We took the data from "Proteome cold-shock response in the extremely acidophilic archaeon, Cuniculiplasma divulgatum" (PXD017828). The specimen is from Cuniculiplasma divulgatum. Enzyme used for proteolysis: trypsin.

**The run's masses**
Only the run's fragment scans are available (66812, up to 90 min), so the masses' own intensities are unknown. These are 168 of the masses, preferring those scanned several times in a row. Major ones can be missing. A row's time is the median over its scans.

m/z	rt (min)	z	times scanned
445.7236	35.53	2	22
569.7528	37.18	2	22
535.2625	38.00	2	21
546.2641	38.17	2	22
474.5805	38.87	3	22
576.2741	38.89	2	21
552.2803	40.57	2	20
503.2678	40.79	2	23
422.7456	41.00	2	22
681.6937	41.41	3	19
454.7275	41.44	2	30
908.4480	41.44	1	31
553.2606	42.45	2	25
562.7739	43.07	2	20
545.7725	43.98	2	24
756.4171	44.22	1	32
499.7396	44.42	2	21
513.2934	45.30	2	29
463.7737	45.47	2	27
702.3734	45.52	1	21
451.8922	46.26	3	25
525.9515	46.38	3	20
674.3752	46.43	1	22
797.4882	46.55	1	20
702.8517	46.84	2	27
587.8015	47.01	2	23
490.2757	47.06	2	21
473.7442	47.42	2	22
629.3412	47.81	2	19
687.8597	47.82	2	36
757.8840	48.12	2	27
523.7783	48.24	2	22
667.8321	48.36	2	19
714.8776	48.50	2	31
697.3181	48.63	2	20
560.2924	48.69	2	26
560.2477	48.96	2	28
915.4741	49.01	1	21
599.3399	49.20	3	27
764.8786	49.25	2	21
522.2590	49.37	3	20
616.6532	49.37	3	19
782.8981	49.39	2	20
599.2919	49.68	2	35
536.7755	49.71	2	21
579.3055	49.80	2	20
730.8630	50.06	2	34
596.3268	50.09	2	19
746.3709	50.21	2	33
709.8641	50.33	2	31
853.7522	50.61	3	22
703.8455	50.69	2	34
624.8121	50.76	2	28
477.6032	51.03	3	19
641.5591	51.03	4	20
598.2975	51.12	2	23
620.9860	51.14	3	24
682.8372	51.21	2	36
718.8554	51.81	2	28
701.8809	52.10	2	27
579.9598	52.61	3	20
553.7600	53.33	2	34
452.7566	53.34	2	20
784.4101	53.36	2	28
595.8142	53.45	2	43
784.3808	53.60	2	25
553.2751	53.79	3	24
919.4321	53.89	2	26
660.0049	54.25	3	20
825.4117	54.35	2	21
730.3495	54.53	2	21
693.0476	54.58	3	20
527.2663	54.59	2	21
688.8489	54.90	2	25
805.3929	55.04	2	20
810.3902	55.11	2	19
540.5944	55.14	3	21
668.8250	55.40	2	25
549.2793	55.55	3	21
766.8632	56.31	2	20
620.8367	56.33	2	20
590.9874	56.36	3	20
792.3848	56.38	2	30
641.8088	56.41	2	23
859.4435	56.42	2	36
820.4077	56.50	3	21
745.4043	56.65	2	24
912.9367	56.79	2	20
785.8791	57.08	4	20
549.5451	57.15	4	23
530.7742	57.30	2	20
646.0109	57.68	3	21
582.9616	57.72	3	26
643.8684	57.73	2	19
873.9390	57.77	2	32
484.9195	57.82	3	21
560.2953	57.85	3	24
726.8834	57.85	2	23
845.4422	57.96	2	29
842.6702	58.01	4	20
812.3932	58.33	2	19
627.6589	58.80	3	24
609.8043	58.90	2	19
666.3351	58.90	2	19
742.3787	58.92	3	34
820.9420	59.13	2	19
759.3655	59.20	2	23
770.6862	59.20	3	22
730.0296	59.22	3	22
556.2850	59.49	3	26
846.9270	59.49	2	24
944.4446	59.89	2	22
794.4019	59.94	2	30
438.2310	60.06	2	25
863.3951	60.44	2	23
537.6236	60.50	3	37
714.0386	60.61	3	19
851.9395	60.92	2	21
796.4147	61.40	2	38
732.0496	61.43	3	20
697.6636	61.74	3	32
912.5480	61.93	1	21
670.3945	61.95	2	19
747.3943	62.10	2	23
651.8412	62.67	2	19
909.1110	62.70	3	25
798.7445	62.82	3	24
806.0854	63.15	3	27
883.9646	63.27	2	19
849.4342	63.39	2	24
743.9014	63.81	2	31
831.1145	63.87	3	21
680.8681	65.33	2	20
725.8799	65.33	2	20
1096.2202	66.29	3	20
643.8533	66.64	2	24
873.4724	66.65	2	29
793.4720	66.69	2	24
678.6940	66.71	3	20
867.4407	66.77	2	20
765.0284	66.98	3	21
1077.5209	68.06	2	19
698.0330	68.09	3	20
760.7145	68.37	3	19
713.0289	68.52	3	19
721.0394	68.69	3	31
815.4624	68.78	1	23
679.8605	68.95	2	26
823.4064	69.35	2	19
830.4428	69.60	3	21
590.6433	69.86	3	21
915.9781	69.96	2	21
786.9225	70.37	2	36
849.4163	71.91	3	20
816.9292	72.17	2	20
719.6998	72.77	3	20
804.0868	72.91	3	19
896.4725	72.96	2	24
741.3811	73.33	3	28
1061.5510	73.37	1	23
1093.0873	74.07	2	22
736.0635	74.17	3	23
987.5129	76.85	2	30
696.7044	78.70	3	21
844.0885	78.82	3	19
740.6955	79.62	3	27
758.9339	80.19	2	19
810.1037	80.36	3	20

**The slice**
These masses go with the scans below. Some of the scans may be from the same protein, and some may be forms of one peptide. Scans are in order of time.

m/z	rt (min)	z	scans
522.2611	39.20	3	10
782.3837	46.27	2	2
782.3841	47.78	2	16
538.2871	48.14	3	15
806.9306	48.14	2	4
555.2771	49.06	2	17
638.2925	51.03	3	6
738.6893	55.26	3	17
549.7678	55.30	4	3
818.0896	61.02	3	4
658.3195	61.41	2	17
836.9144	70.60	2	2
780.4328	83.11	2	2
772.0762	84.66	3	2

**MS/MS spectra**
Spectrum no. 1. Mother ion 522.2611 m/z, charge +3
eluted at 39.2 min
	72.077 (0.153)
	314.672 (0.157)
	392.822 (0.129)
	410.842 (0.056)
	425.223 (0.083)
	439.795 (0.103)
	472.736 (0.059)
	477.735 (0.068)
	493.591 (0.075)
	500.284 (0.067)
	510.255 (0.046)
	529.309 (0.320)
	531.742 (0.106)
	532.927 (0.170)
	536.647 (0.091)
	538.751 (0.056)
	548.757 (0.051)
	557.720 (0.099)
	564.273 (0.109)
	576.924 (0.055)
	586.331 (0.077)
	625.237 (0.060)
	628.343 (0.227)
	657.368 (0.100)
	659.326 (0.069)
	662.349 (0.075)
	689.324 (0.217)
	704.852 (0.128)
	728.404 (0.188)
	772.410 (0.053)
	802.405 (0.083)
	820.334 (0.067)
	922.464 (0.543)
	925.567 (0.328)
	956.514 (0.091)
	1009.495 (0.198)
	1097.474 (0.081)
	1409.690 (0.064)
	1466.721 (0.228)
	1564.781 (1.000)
Explained peaks: 529.309 is y5, 586.331 is y6, 657.368 is y7, 728.404 is y8, 956.514 is y10, 704.852 is y16^2+, 1564.781 is precursor
Call: VGGSGGGHDIAAGGSIPR
Estimated confidence: 0.90
Source protein: Single-stranded DNA-specific exonuclease RecJ (CSP5_1320, A0A1N5VBD5)

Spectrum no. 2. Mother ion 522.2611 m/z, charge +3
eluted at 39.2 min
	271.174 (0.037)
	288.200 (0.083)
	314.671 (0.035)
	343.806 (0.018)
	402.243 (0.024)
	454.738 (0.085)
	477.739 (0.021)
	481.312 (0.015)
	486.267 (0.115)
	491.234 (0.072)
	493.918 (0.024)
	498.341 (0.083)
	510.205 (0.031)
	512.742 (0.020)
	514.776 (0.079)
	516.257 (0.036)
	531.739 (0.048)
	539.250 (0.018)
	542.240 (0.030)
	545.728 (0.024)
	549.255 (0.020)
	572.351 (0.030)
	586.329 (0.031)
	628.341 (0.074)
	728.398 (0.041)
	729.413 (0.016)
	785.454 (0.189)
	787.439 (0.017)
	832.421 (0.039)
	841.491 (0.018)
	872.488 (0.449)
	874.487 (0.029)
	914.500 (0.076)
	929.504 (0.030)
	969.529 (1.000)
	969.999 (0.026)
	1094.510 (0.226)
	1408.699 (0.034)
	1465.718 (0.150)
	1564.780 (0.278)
Explained peaks: 586.329 is y6, 728.398 is y8, 841.491 is y9, 1408.699 is y16, 1465.718 is y17, 516.257 is precursor-H2O^3+, 1564.780 is precursor
Call: VGGSGGGHDIAAGGSIPR
Estimated confidence: 0.90
Source protein: Single-stranded DNA-specific exonuclease RecJ (CSP5_1320, A0A1N5VBD5)

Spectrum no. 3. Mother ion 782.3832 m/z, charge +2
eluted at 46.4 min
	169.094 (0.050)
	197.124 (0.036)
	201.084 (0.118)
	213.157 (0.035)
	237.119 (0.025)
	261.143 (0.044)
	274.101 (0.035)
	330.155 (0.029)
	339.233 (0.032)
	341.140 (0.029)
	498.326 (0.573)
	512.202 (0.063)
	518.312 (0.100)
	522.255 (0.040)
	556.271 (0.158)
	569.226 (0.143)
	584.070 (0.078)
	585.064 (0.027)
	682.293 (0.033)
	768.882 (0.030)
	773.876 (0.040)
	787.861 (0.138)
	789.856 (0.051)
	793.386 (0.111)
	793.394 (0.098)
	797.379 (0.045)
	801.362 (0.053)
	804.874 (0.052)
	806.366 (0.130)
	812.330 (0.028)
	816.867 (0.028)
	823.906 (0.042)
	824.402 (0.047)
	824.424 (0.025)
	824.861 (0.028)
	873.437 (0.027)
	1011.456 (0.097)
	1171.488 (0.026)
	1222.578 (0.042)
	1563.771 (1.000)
Explained peaks: 873.437 is y7, 1222.578 is y10, 213.157 is b2, 773.876 is precursor-NH3^2+, 1563.771 is precursor
Call: VIEGYEEQDVINR
Estimated confidence: 0.90
Source protein: Phosphoenolpyruvate carboxykinase [GTP] (pckG, A0A1N5VCX2)

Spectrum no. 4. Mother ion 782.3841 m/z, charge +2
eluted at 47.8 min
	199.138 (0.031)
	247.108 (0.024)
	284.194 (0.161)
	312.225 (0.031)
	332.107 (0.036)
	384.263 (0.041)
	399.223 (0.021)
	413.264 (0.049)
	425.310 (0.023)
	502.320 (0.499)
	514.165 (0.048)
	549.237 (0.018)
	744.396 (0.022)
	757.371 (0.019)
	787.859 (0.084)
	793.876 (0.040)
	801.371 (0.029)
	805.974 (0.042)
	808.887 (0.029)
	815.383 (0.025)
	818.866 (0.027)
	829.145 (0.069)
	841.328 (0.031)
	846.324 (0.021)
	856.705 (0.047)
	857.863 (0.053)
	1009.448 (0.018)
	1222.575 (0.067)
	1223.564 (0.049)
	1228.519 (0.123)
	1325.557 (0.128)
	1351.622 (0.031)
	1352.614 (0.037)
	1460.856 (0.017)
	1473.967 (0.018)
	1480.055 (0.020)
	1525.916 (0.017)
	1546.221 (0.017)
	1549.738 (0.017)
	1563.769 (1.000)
Explained peaks: 744.396 is y6, 1222.575 is y10, 1351.622 is y11, 399.223 is b4, 1563.769 is precursor, 1352.614 is y11 13C
Call: VIEGYEEQDVINR
Estimated confidence: 0.90
Source protein: Phosphoenolpyruvate carboxykinase [GTP] (pckG, A0A1N5VCX2)

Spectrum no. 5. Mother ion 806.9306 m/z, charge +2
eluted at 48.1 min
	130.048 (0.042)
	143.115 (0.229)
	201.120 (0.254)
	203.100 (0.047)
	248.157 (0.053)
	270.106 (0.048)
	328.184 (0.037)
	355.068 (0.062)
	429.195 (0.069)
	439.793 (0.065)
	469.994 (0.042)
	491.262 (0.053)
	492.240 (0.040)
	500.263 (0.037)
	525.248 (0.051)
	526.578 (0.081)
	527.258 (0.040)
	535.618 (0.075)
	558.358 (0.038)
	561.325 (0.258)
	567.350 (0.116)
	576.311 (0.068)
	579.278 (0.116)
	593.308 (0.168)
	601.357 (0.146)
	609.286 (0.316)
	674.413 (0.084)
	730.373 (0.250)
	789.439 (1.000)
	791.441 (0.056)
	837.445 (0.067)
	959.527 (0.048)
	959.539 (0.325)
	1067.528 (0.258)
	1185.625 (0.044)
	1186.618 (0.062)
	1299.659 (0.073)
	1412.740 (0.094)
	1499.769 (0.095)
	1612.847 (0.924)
Explained peaks: 730.373 is y6, 959.527 is y8, 1185.625 is y10, 593.308 is y10^2+, 1299.659 is y11, 1412.740 is y12, 1499.769 is y13, 201.120 is b2, 1612.847 is precursor
Call: LSINPETKPEDLTR
Estimated confidence: 0.90
Source protein: Single-stranded DNA-specific exonuclease RecJ (CSP5_1320, A0A1N5VBD5)

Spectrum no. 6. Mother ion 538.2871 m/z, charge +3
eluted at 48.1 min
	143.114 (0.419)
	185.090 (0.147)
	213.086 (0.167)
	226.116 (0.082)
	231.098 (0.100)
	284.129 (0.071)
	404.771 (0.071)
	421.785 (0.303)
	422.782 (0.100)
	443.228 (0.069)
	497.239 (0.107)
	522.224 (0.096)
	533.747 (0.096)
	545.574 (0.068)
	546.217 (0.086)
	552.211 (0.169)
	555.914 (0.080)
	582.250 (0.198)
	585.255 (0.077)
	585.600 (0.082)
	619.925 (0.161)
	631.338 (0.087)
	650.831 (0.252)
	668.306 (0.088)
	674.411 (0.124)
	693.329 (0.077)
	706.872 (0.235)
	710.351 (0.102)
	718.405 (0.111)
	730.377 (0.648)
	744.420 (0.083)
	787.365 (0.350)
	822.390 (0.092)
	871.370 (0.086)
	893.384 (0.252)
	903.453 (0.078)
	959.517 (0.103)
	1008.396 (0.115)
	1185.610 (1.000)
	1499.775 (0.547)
The same neutral mass as scan 5, in a different charge state and at about the same time. The peaks in common include that scan's y6, y8, y10 and y13.
Explained peaks: 730.377 is y6, 959.517 is y8, 1185.610 is y10, 706.872 is y12^2+, 1499.775 is y13
Call: LSINPETKPEDLTR
Estimated confidence: 0.90
Source protein: Single-stranded DNA-specific exonuclease RecJ (CSP5_1320, A0A1N5VBD5)

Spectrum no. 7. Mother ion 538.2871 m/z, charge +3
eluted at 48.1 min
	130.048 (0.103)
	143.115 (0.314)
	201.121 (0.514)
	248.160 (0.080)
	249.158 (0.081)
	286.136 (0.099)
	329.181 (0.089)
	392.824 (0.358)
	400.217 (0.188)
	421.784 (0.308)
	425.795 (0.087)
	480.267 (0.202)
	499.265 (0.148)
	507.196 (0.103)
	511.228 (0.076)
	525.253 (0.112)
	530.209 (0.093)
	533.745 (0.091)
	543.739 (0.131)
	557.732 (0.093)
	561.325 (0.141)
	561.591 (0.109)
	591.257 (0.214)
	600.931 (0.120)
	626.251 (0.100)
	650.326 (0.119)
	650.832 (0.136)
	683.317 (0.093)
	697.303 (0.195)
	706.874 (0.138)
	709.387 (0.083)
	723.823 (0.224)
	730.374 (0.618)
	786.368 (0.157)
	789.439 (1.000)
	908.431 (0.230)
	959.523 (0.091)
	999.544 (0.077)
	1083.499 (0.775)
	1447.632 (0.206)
The same precursor as scan 6 and at about the same time. The peaks in common include that scan's y6, y8 and y12^2+.
Explained peaks: 730.374 is y6, 959.523 is y8, 480.267 is y8^2+, 650.326 is y11^2+, 706.874 is y12^2+, 201.121 is b2, 650.832 is y11^2+ 13C
Call: LSINPETKPEDLTR
Estimated confidence: 0.90
Source protein: Single-stranded DNA-specific exonuclease RecJ (CSP5_1320, A0A1N5VBD5)

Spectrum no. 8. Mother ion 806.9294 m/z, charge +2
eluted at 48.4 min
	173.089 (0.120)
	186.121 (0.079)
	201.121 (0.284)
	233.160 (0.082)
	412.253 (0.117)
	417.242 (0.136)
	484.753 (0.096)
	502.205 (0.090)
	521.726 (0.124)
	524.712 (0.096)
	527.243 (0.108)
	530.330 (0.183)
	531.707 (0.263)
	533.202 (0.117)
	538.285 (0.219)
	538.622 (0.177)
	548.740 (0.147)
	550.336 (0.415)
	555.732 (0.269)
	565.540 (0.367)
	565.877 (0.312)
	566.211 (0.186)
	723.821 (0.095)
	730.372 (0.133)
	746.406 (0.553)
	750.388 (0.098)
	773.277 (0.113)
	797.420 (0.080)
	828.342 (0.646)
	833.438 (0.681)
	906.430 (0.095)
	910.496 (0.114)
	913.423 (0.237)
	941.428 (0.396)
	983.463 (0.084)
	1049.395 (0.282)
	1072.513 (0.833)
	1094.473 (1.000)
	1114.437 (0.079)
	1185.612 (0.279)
The same precursor as scan 5 and at about the same time. Recurring here: that scan's b2, y6 and y10.
Explained peaks: 730.372 is y6, 1185.612 is y10, 750.388 is y13^2+, 201.121 is b2
Call: LSINPETKPEDLTR
Estimated confidence: 0.90
Source protein: Single-stranded DNA-specific exonuclease RecJ (CSP5_1320, A0A1N5VBD5)

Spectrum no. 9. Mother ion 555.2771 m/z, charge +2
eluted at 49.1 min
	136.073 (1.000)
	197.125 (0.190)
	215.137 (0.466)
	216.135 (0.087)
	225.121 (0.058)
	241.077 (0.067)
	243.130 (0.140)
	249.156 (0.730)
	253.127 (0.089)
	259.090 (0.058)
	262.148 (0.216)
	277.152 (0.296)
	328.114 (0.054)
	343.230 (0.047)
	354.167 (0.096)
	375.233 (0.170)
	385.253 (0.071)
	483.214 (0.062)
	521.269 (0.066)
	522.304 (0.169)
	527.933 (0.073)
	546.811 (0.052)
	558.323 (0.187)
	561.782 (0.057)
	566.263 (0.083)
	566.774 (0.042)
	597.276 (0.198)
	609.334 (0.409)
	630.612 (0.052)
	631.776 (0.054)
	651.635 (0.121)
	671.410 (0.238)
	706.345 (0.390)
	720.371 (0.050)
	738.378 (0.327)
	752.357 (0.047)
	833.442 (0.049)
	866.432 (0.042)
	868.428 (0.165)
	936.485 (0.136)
Explained peaks: 262.148 is y2, 375.233 is y3, 522.304 is y4, 609.334 is y5, 738.378 is y6, 243.130 is b2, 720.371 is y6-H2O, 225.121 is b2-H2O, 354.167 is b3-H2O, 483.214 is b4-H2O, 215.137 is a2
Call: ELEESFISR
Estimated confidence: 0.99
Source protein: 3-ketoacyl-(Acyl-carrier-protein) reductase (CSP5_0355, A0A1N5SUW2)

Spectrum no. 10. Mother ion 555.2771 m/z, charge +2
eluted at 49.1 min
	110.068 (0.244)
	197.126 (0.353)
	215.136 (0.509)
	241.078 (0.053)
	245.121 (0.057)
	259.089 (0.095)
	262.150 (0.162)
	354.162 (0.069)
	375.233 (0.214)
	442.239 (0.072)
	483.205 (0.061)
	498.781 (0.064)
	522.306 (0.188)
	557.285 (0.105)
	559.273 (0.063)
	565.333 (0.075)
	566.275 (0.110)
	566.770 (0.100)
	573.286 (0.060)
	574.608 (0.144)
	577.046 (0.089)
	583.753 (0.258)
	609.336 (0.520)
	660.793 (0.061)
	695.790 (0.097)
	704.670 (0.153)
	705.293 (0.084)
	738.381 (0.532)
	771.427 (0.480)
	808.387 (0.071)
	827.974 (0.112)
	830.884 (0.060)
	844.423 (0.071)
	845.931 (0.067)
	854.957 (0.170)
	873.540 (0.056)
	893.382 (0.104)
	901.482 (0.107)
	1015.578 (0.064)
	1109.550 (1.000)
The same precursor as scan 9 and at about the same time. Recurring here: that scan's y2, y3, y4, y5 and y6.
Explained peaks: 262.150 is y2, 375.233 is y3, 522.306 is y4, 609.336 is y5, 738.381 is y6, 245.121 is y2-NH3, 354.162 is b3-H2O, 483.205 is b4-H2O, 215.136 is a2, 1109.550 is precursor
Call: ELEESFISR
Estimated confidence: 0.98
Source protein: 3-ketoacyl-(Acyl-carrier-protein) reductase (CSP5_0355, A0A1N5SUW2)

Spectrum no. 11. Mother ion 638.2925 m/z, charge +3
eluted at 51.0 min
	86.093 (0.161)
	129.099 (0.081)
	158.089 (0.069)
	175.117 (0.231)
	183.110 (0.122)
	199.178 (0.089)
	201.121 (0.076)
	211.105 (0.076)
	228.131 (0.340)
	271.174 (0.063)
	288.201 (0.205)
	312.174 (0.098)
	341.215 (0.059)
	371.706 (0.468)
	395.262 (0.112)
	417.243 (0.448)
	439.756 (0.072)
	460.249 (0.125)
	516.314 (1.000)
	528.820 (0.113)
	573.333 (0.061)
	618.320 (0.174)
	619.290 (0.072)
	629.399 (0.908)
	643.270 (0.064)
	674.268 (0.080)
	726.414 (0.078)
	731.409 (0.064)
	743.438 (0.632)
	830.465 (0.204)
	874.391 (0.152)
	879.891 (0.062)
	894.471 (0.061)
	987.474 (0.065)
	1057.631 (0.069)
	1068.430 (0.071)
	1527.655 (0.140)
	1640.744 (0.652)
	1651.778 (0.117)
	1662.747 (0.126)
Explained peaks: none made
Call: none found

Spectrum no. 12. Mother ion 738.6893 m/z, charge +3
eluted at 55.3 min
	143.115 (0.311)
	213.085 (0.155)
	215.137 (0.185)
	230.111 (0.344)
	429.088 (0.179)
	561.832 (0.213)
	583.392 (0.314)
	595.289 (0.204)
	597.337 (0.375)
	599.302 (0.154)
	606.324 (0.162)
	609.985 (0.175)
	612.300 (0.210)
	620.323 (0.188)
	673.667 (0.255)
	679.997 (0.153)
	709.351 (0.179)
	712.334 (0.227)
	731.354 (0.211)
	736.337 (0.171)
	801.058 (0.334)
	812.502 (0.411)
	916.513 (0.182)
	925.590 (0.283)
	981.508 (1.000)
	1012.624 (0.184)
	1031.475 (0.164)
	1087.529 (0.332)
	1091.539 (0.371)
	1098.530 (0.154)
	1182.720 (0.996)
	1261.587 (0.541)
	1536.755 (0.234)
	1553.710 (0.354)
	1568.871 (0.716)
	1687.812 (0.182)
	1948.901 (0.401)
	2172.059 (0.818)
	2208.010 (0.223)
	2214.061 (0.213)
Explained peaks: 1536.755 is y13, 215.137 is a2, 2214.061 is precursor
Call: ELSNAYSNIHPFHVDVTDR
Estimated confidence: 0.60
Source protein: 3-ketoacyl-(Acyl-carrier-protein) reductase (CSP5_0355, A0A1N5SUW2), if the peptide is right

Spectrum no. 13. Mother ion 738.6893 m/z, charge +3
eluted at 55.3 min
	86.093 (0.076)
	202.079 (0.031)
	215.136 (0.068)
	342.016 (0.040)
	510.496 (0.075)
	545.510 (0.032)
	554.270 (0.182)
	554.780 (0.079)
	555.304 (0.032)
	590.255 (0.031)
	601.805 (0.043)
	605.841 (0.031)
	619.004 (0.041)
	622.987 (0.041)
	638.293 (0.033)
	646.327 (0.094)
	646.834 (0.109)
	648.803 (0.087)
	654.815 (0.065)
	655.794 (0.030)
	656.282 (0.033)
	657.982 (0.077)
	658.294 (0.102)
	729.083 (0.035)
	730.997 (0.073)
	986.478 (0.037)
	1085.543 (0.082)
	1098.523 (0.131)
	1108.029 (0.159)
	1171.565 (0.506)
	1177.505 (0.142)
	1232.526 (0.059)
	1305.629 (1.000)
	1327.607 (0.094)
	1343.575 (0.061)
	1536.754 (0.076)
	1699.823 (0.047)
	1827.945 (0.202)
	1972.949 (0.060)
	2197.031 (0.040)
Explained peaks: 1085.543 is y9, 1536.754 is y13, 1699.823 is y14, 986.478 is y17^2+, 657.982 is y17^3+, 215.136 is a2
Call: ELSNAYSNIHPFHVDVTDR
Estimated confidence: 0.60
Source protein: 3-ketoacyl-(Acyl-carrier-protein) reductase (CSP5_0355, A0A1N5SUW2), if the peptide is right

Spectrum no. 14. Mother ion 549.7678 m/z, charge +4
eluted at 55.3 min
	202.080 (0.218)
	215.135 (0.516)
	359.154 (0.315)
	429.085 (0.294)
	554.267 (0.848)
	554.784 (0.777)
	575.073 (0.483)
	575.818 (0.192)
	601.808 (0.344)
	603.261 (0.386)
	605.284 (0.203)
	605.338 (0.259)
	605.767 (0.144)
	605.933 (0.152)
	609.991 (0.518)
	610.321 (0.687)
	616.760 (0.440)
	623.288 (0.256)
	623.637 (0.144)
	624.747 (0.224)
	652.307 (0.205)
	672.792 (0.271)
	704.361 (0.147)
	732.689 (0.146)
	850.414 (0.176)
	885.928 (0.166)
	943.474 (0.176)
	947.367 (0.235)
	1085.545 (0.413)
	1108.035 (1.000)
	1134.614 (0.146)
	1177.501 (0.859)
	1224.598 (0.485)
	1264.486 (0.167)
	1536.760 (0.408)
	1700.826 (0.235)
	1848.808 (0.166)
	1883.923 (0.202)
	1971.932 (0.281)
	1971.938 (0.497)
Explained peaks: 605.284 is y5, 704.361 is y6, 1085.545 is y9, 1536.760 is y13, 850.414 is y14^2+, 885.928 is y15^2+, 215.135 is a2, 732.689 is precursor^3+
Call: ELS(-h2o)NAYSNIHPFHVDVTDR
Estimated confidence: 0.20
Other contenders: E(-h2o)LSNAYSNIHPFHVDVTDR (0.15)
Source protein: 3-ketoacyl-(Acyl-carrier-protein) reductase (CSP5_0355, A0A1N5SUW2), if the peptide is right

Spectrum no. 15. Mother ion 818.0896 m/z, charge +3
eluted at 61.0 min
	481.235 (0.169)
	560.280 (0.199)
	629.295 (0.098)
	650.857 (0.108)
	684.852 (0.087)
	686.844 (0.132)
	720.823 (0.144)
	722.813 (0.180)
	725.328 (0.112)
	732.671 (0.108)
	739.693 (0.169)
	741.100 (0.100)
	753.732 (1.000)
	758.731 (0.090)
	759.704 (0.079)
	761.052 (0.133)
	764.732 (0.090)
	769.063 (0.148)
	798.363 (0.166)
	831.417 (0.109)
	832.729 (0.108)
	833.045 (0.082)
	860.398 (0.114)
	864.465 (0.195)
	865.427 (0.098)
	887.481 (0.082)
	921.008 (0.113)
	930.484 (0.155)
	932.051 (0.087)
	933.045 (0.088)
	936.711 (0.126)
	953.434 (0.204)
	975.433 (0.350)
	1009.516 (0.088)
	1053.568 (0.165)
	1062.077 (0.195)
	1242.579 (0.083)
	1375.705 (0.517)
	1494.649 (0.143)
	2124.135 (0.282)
Explained peaks: 864.465 is y15^2+, 921.008 is y16^2+, 1062.077 is y19^2+, 1053.568 is y19-NH3^2+
Call: EAEPNAITLGRPENIEDLETIK
Estimated confidence: 0.60
Source protein: Chlorohydrolase (CPM_1732, A0A1N5WCR5), if the peptide is right

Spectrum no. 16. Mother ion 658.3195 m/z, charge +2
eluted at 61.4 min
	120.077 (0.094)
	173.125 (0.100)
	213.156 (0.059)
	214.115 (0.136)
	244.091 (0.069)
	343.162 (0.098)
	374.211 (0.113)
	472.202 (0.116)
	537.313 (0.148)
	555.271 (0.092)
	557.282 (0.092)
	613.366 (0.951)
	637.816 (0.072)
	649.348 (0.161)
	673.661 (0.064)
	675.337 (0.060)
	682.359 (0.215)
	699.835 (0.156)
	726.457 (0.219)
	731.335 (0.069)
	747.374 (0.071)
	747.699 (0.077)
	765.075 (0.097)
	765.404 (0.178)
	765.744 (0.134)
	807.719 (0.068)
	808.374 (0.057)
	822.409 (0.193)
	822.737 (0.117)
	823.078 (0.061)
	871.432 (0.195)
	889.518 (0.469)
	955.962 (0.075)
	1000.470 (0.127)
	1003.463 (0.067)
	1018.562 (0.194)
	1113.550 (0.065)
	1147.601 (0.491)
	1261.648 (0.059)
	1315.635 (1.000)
Explained peaks: 871.432 is y7, 1000.470 is y8, 1113.550 is y9, 557.282 is y9^2+, 1315.635 is precursor
Call: MALEFESYGIR
Estimated confidence: 0.90
Source protein: 3-ketoacyl-(Acyl-carrier-protein) reductase (CSP5_0355, A0A1N5SUW2)

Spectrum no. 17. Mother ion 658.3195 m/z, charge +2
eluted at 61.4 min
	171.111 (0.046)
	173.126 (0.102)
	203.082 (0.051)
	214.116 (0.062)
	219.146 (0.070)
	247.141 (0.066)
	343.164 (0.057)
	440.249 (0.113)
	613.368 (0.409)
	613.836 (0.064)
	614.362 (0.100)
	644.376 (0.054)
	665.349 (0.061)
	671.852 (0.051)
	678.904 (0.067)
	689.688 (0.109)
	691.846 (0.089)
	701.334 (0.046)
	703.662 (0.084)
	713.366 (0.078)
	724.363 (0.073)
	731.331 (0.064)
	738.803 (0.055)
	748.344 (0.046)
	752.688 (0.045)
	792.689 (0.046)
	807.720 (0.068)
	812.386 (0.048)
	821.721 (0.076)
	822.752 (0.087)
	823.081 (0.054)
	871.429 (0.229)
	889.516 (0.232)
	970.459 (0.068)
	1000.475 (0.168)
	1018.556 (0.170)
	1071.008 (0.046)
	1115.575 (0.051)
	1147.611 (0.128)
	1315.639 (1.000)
Explained peaks: 724.363 is y6, 871.429 is y7, 1000.475 is y8, 203.082 is b2, 1315.639 is precursor
Call: MALEFESYGIR
Estimated confidence: 0.90
Source protein: 3-ketoacyl-(Acyl-carrier-protein) reductase (CSP5_0355, A0A1N5SUW2)

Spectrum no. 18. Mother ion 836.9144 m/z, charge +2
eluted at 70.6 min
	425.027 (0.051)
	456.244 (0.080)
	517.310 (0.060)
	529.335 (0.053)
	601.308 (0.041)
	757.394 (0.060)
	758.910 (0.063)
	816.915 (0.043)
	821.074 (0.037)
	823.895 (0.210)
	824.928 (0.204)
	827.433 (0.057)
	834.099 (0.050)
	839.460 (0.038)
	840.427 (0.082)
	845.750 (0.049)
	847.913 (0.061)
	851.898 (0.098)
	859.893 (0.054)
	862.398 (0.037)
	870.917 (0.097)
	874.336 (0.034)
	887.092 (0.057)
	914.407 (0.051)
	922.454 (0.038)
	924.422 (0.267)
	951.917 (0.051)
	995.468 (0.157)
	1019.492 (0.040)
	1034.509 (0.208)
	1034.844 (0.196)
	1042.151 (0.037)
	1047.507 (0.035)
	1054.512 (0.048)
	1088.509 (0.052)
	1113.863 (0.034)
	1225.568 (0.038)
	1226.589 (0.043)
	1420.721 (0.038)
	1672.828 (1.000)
Explained peaks: 1672.828 is precursor
Call: FHLMNPVETTEIEL
Estimated confidence: 0.60
Source protein: Chlorohydrolase (CPM_1732, A0A1N5WCR5), if the peptide is right

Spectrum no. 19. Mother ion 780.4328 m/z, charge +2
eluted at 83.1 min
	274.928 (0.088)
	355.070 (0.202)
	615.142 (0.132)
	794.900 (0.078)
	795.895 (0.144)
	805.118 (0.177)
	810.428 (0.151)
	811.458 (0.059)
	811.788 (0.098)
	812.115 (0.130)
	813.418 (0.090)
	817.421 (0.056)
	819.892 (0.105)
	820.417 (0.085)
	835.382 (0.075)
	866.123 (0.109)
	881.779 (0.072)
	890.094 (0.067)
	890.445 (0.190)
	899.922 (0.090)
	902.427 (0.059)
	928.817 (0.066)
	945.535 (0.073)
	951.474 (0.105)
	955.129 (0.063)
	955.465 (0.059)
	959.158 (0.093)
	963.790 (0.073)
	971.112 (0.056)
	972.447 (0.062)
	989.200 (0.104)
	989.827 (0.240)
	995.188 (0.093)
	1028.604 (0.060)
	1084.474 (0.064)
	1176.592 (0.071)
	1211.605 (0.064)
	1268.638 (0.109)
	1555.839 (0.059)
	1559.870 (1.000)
Explained peaks: 945.535 is y8, 1559.870 is precursor
Call: GPVYVVLETLNDLK
Estimated confidence: 0.60
Other contenders: IRLQDIMDAVSGIK with an M+1 precursor (0.05)
Source protein: 3-ketoacyl-(Acyl-carrier-protein) reductase (CSP5_0355, A0A1N5SUW2), if the peptide is right

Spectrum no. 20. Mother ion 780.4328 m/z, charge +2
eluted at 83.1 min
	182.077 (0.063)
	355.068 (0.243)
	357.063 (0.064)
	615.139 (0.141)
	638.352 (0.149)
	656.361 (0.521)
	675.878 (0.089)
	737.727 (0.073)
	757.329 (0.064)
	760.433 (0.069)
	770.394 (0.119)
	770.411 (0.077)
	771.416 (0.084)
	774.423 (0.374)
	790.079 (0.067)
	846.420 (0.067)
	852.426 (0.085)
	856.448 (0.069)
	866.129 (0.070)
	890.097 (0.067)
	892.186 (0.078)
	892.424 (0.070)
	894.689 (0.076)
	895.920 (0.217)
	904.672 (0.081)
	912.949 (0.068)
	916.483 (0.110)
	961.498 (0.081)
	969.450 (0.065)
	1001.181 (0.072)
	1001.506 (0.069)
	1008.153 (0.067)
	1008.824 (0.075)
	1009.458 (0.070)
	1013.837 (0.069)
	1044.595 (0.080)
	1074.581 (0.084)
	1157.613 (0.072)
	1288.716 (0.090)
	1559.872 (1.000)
Explained peaks: 1044.595 is y9, 1288.716 is y11-H2O, 1559.872 is precursor
Call: GPVYVVLETLNDLK
Estimated confidence: 0.60
Source protein: 3-ketoacyl-(Acyl-carrier-protein) reductase (CSP5_0355, A0A1N5SUW2), if the peptide is right

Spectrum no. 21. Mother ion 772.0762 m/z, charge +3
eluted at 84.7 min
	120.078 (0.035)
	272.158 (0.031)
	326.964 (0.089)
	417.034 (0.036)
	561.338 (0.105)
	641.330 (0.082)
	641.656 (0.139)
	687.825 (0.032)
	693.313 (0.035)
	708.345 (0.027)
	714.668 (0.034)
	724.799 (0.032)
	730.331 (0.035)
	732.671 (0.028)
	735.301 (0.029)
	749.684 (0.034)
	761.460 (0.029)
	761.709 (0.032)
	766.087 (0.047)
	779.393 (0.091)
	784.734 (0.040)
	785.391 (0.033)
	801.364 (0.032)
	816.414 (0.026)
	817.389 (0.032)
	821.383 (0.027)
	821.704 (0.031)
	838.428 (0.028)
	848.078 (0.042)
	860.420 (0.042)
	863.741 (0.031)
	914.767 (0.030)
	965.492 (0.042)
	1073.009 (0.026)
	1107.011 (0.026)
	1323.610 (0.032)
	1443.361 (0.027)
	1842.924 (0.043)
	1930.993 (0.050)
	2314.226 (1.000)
Explained peaks: 1842.924 is y16, 965.492 is y17^2+, 272.158 is b3, 766.087 is precursor-H2O^3+, 2314.226 is precursor, 120.078 is Imm-F
Call: IGTLSGIVNDAGIWHLFPFEK
Estimated confidence: 0.60
Source protein: 3-ketoacyl-(Acyl-carrier-protein) reductase (CSP5_0355, A0A1N5SUW2), if the peptide is right

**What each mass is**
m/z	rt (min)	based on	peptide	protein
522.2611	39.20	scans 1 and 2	VGGSGGGHDIAAGGSIPR	Single-stranded DNA-specific exonuclease RecJ (A0A1N5VBD5)
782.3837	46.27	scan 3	VIEGYEEQDVINR	pckG
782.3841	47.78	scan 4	VIEGYEEQDVINR	pckG
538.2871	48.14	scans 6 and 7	LSINPETKPEDLTR	Single-stranded DNA-specific exonuclease RecJ (A0A1N5VBD5)
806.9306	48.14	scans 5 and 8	LSINPETKPEDLTR	Single-stranded DNA-specific exonuclease RecJ (A0A1N5VBD5)
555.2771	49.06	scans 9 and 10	ELEESFISR	3-ketoacyl-(Acyl-carrier-protein) reductase (A0A1N5SUW2)
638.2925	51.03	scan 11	unknown	-
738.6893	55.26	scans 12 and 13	ELSNAYSNIHPFHVDVTDR (uncertain)	3-ketoacyl-(Acyl-carrier-protein) reductase (A0A1N5SUW2), if the peptide is right
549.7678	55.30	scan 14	ELS(-h2o)NAYSNIHPFHVDVTDR (only a guess)	3-ketoacyl-(Acyl-carrier-protein) reductase (A0A1N5SUW2), if the peptide is right
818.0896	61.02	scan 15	EAEPNAITLGRPENIEDLETIK (uncertain)	Chlorohydrolase (A0A1N5WCR5), if the peptide is right
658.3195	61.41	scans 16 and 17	MALEFESYGIR	3-ketoacyl-(Acyl-carrier-protein) reductase (A0A1N5SUW2)
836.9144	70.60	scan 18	FHLMNPVETTEIEL (uncertain)	Chlorohydrolase (A0A1N5WCR5), if the peptide is right
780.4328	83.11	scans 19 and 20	GPVYVVLETLNDLK (uncertain)	3-ketoacyl-(Acyl-carrier-protein) reductase (A0A1N5SUW2), if the peptide is right
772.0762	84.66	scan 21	IGTLSGIVNDAGIWHLFPFEK (uncertain)	3-ketoacyl-(Acyl-carrier-protein) reductase (A0A1N5SUW2), if the peptide is right

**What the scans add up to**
- Scans 1, 2, 5, 6, 7 and 8: 2 peptides of Single-stranded DNA-specific exonuclease RecJ (CSP5_1320, A0A1N5VBD5). These scans cover residues 226-239 and 407-424 of its 448 residues.
- Scans 9, 10, 16 and 17: 2 peptides of 3-ketoacyl-(Acyl-carrier-protein) reductase (CSP5_0355, A0A1N5SUW2). These scans cover residues 166-176 and 201-209 of its 255 residues. Scans 12, 13, 14, 19, 20 and 21 may belong here too.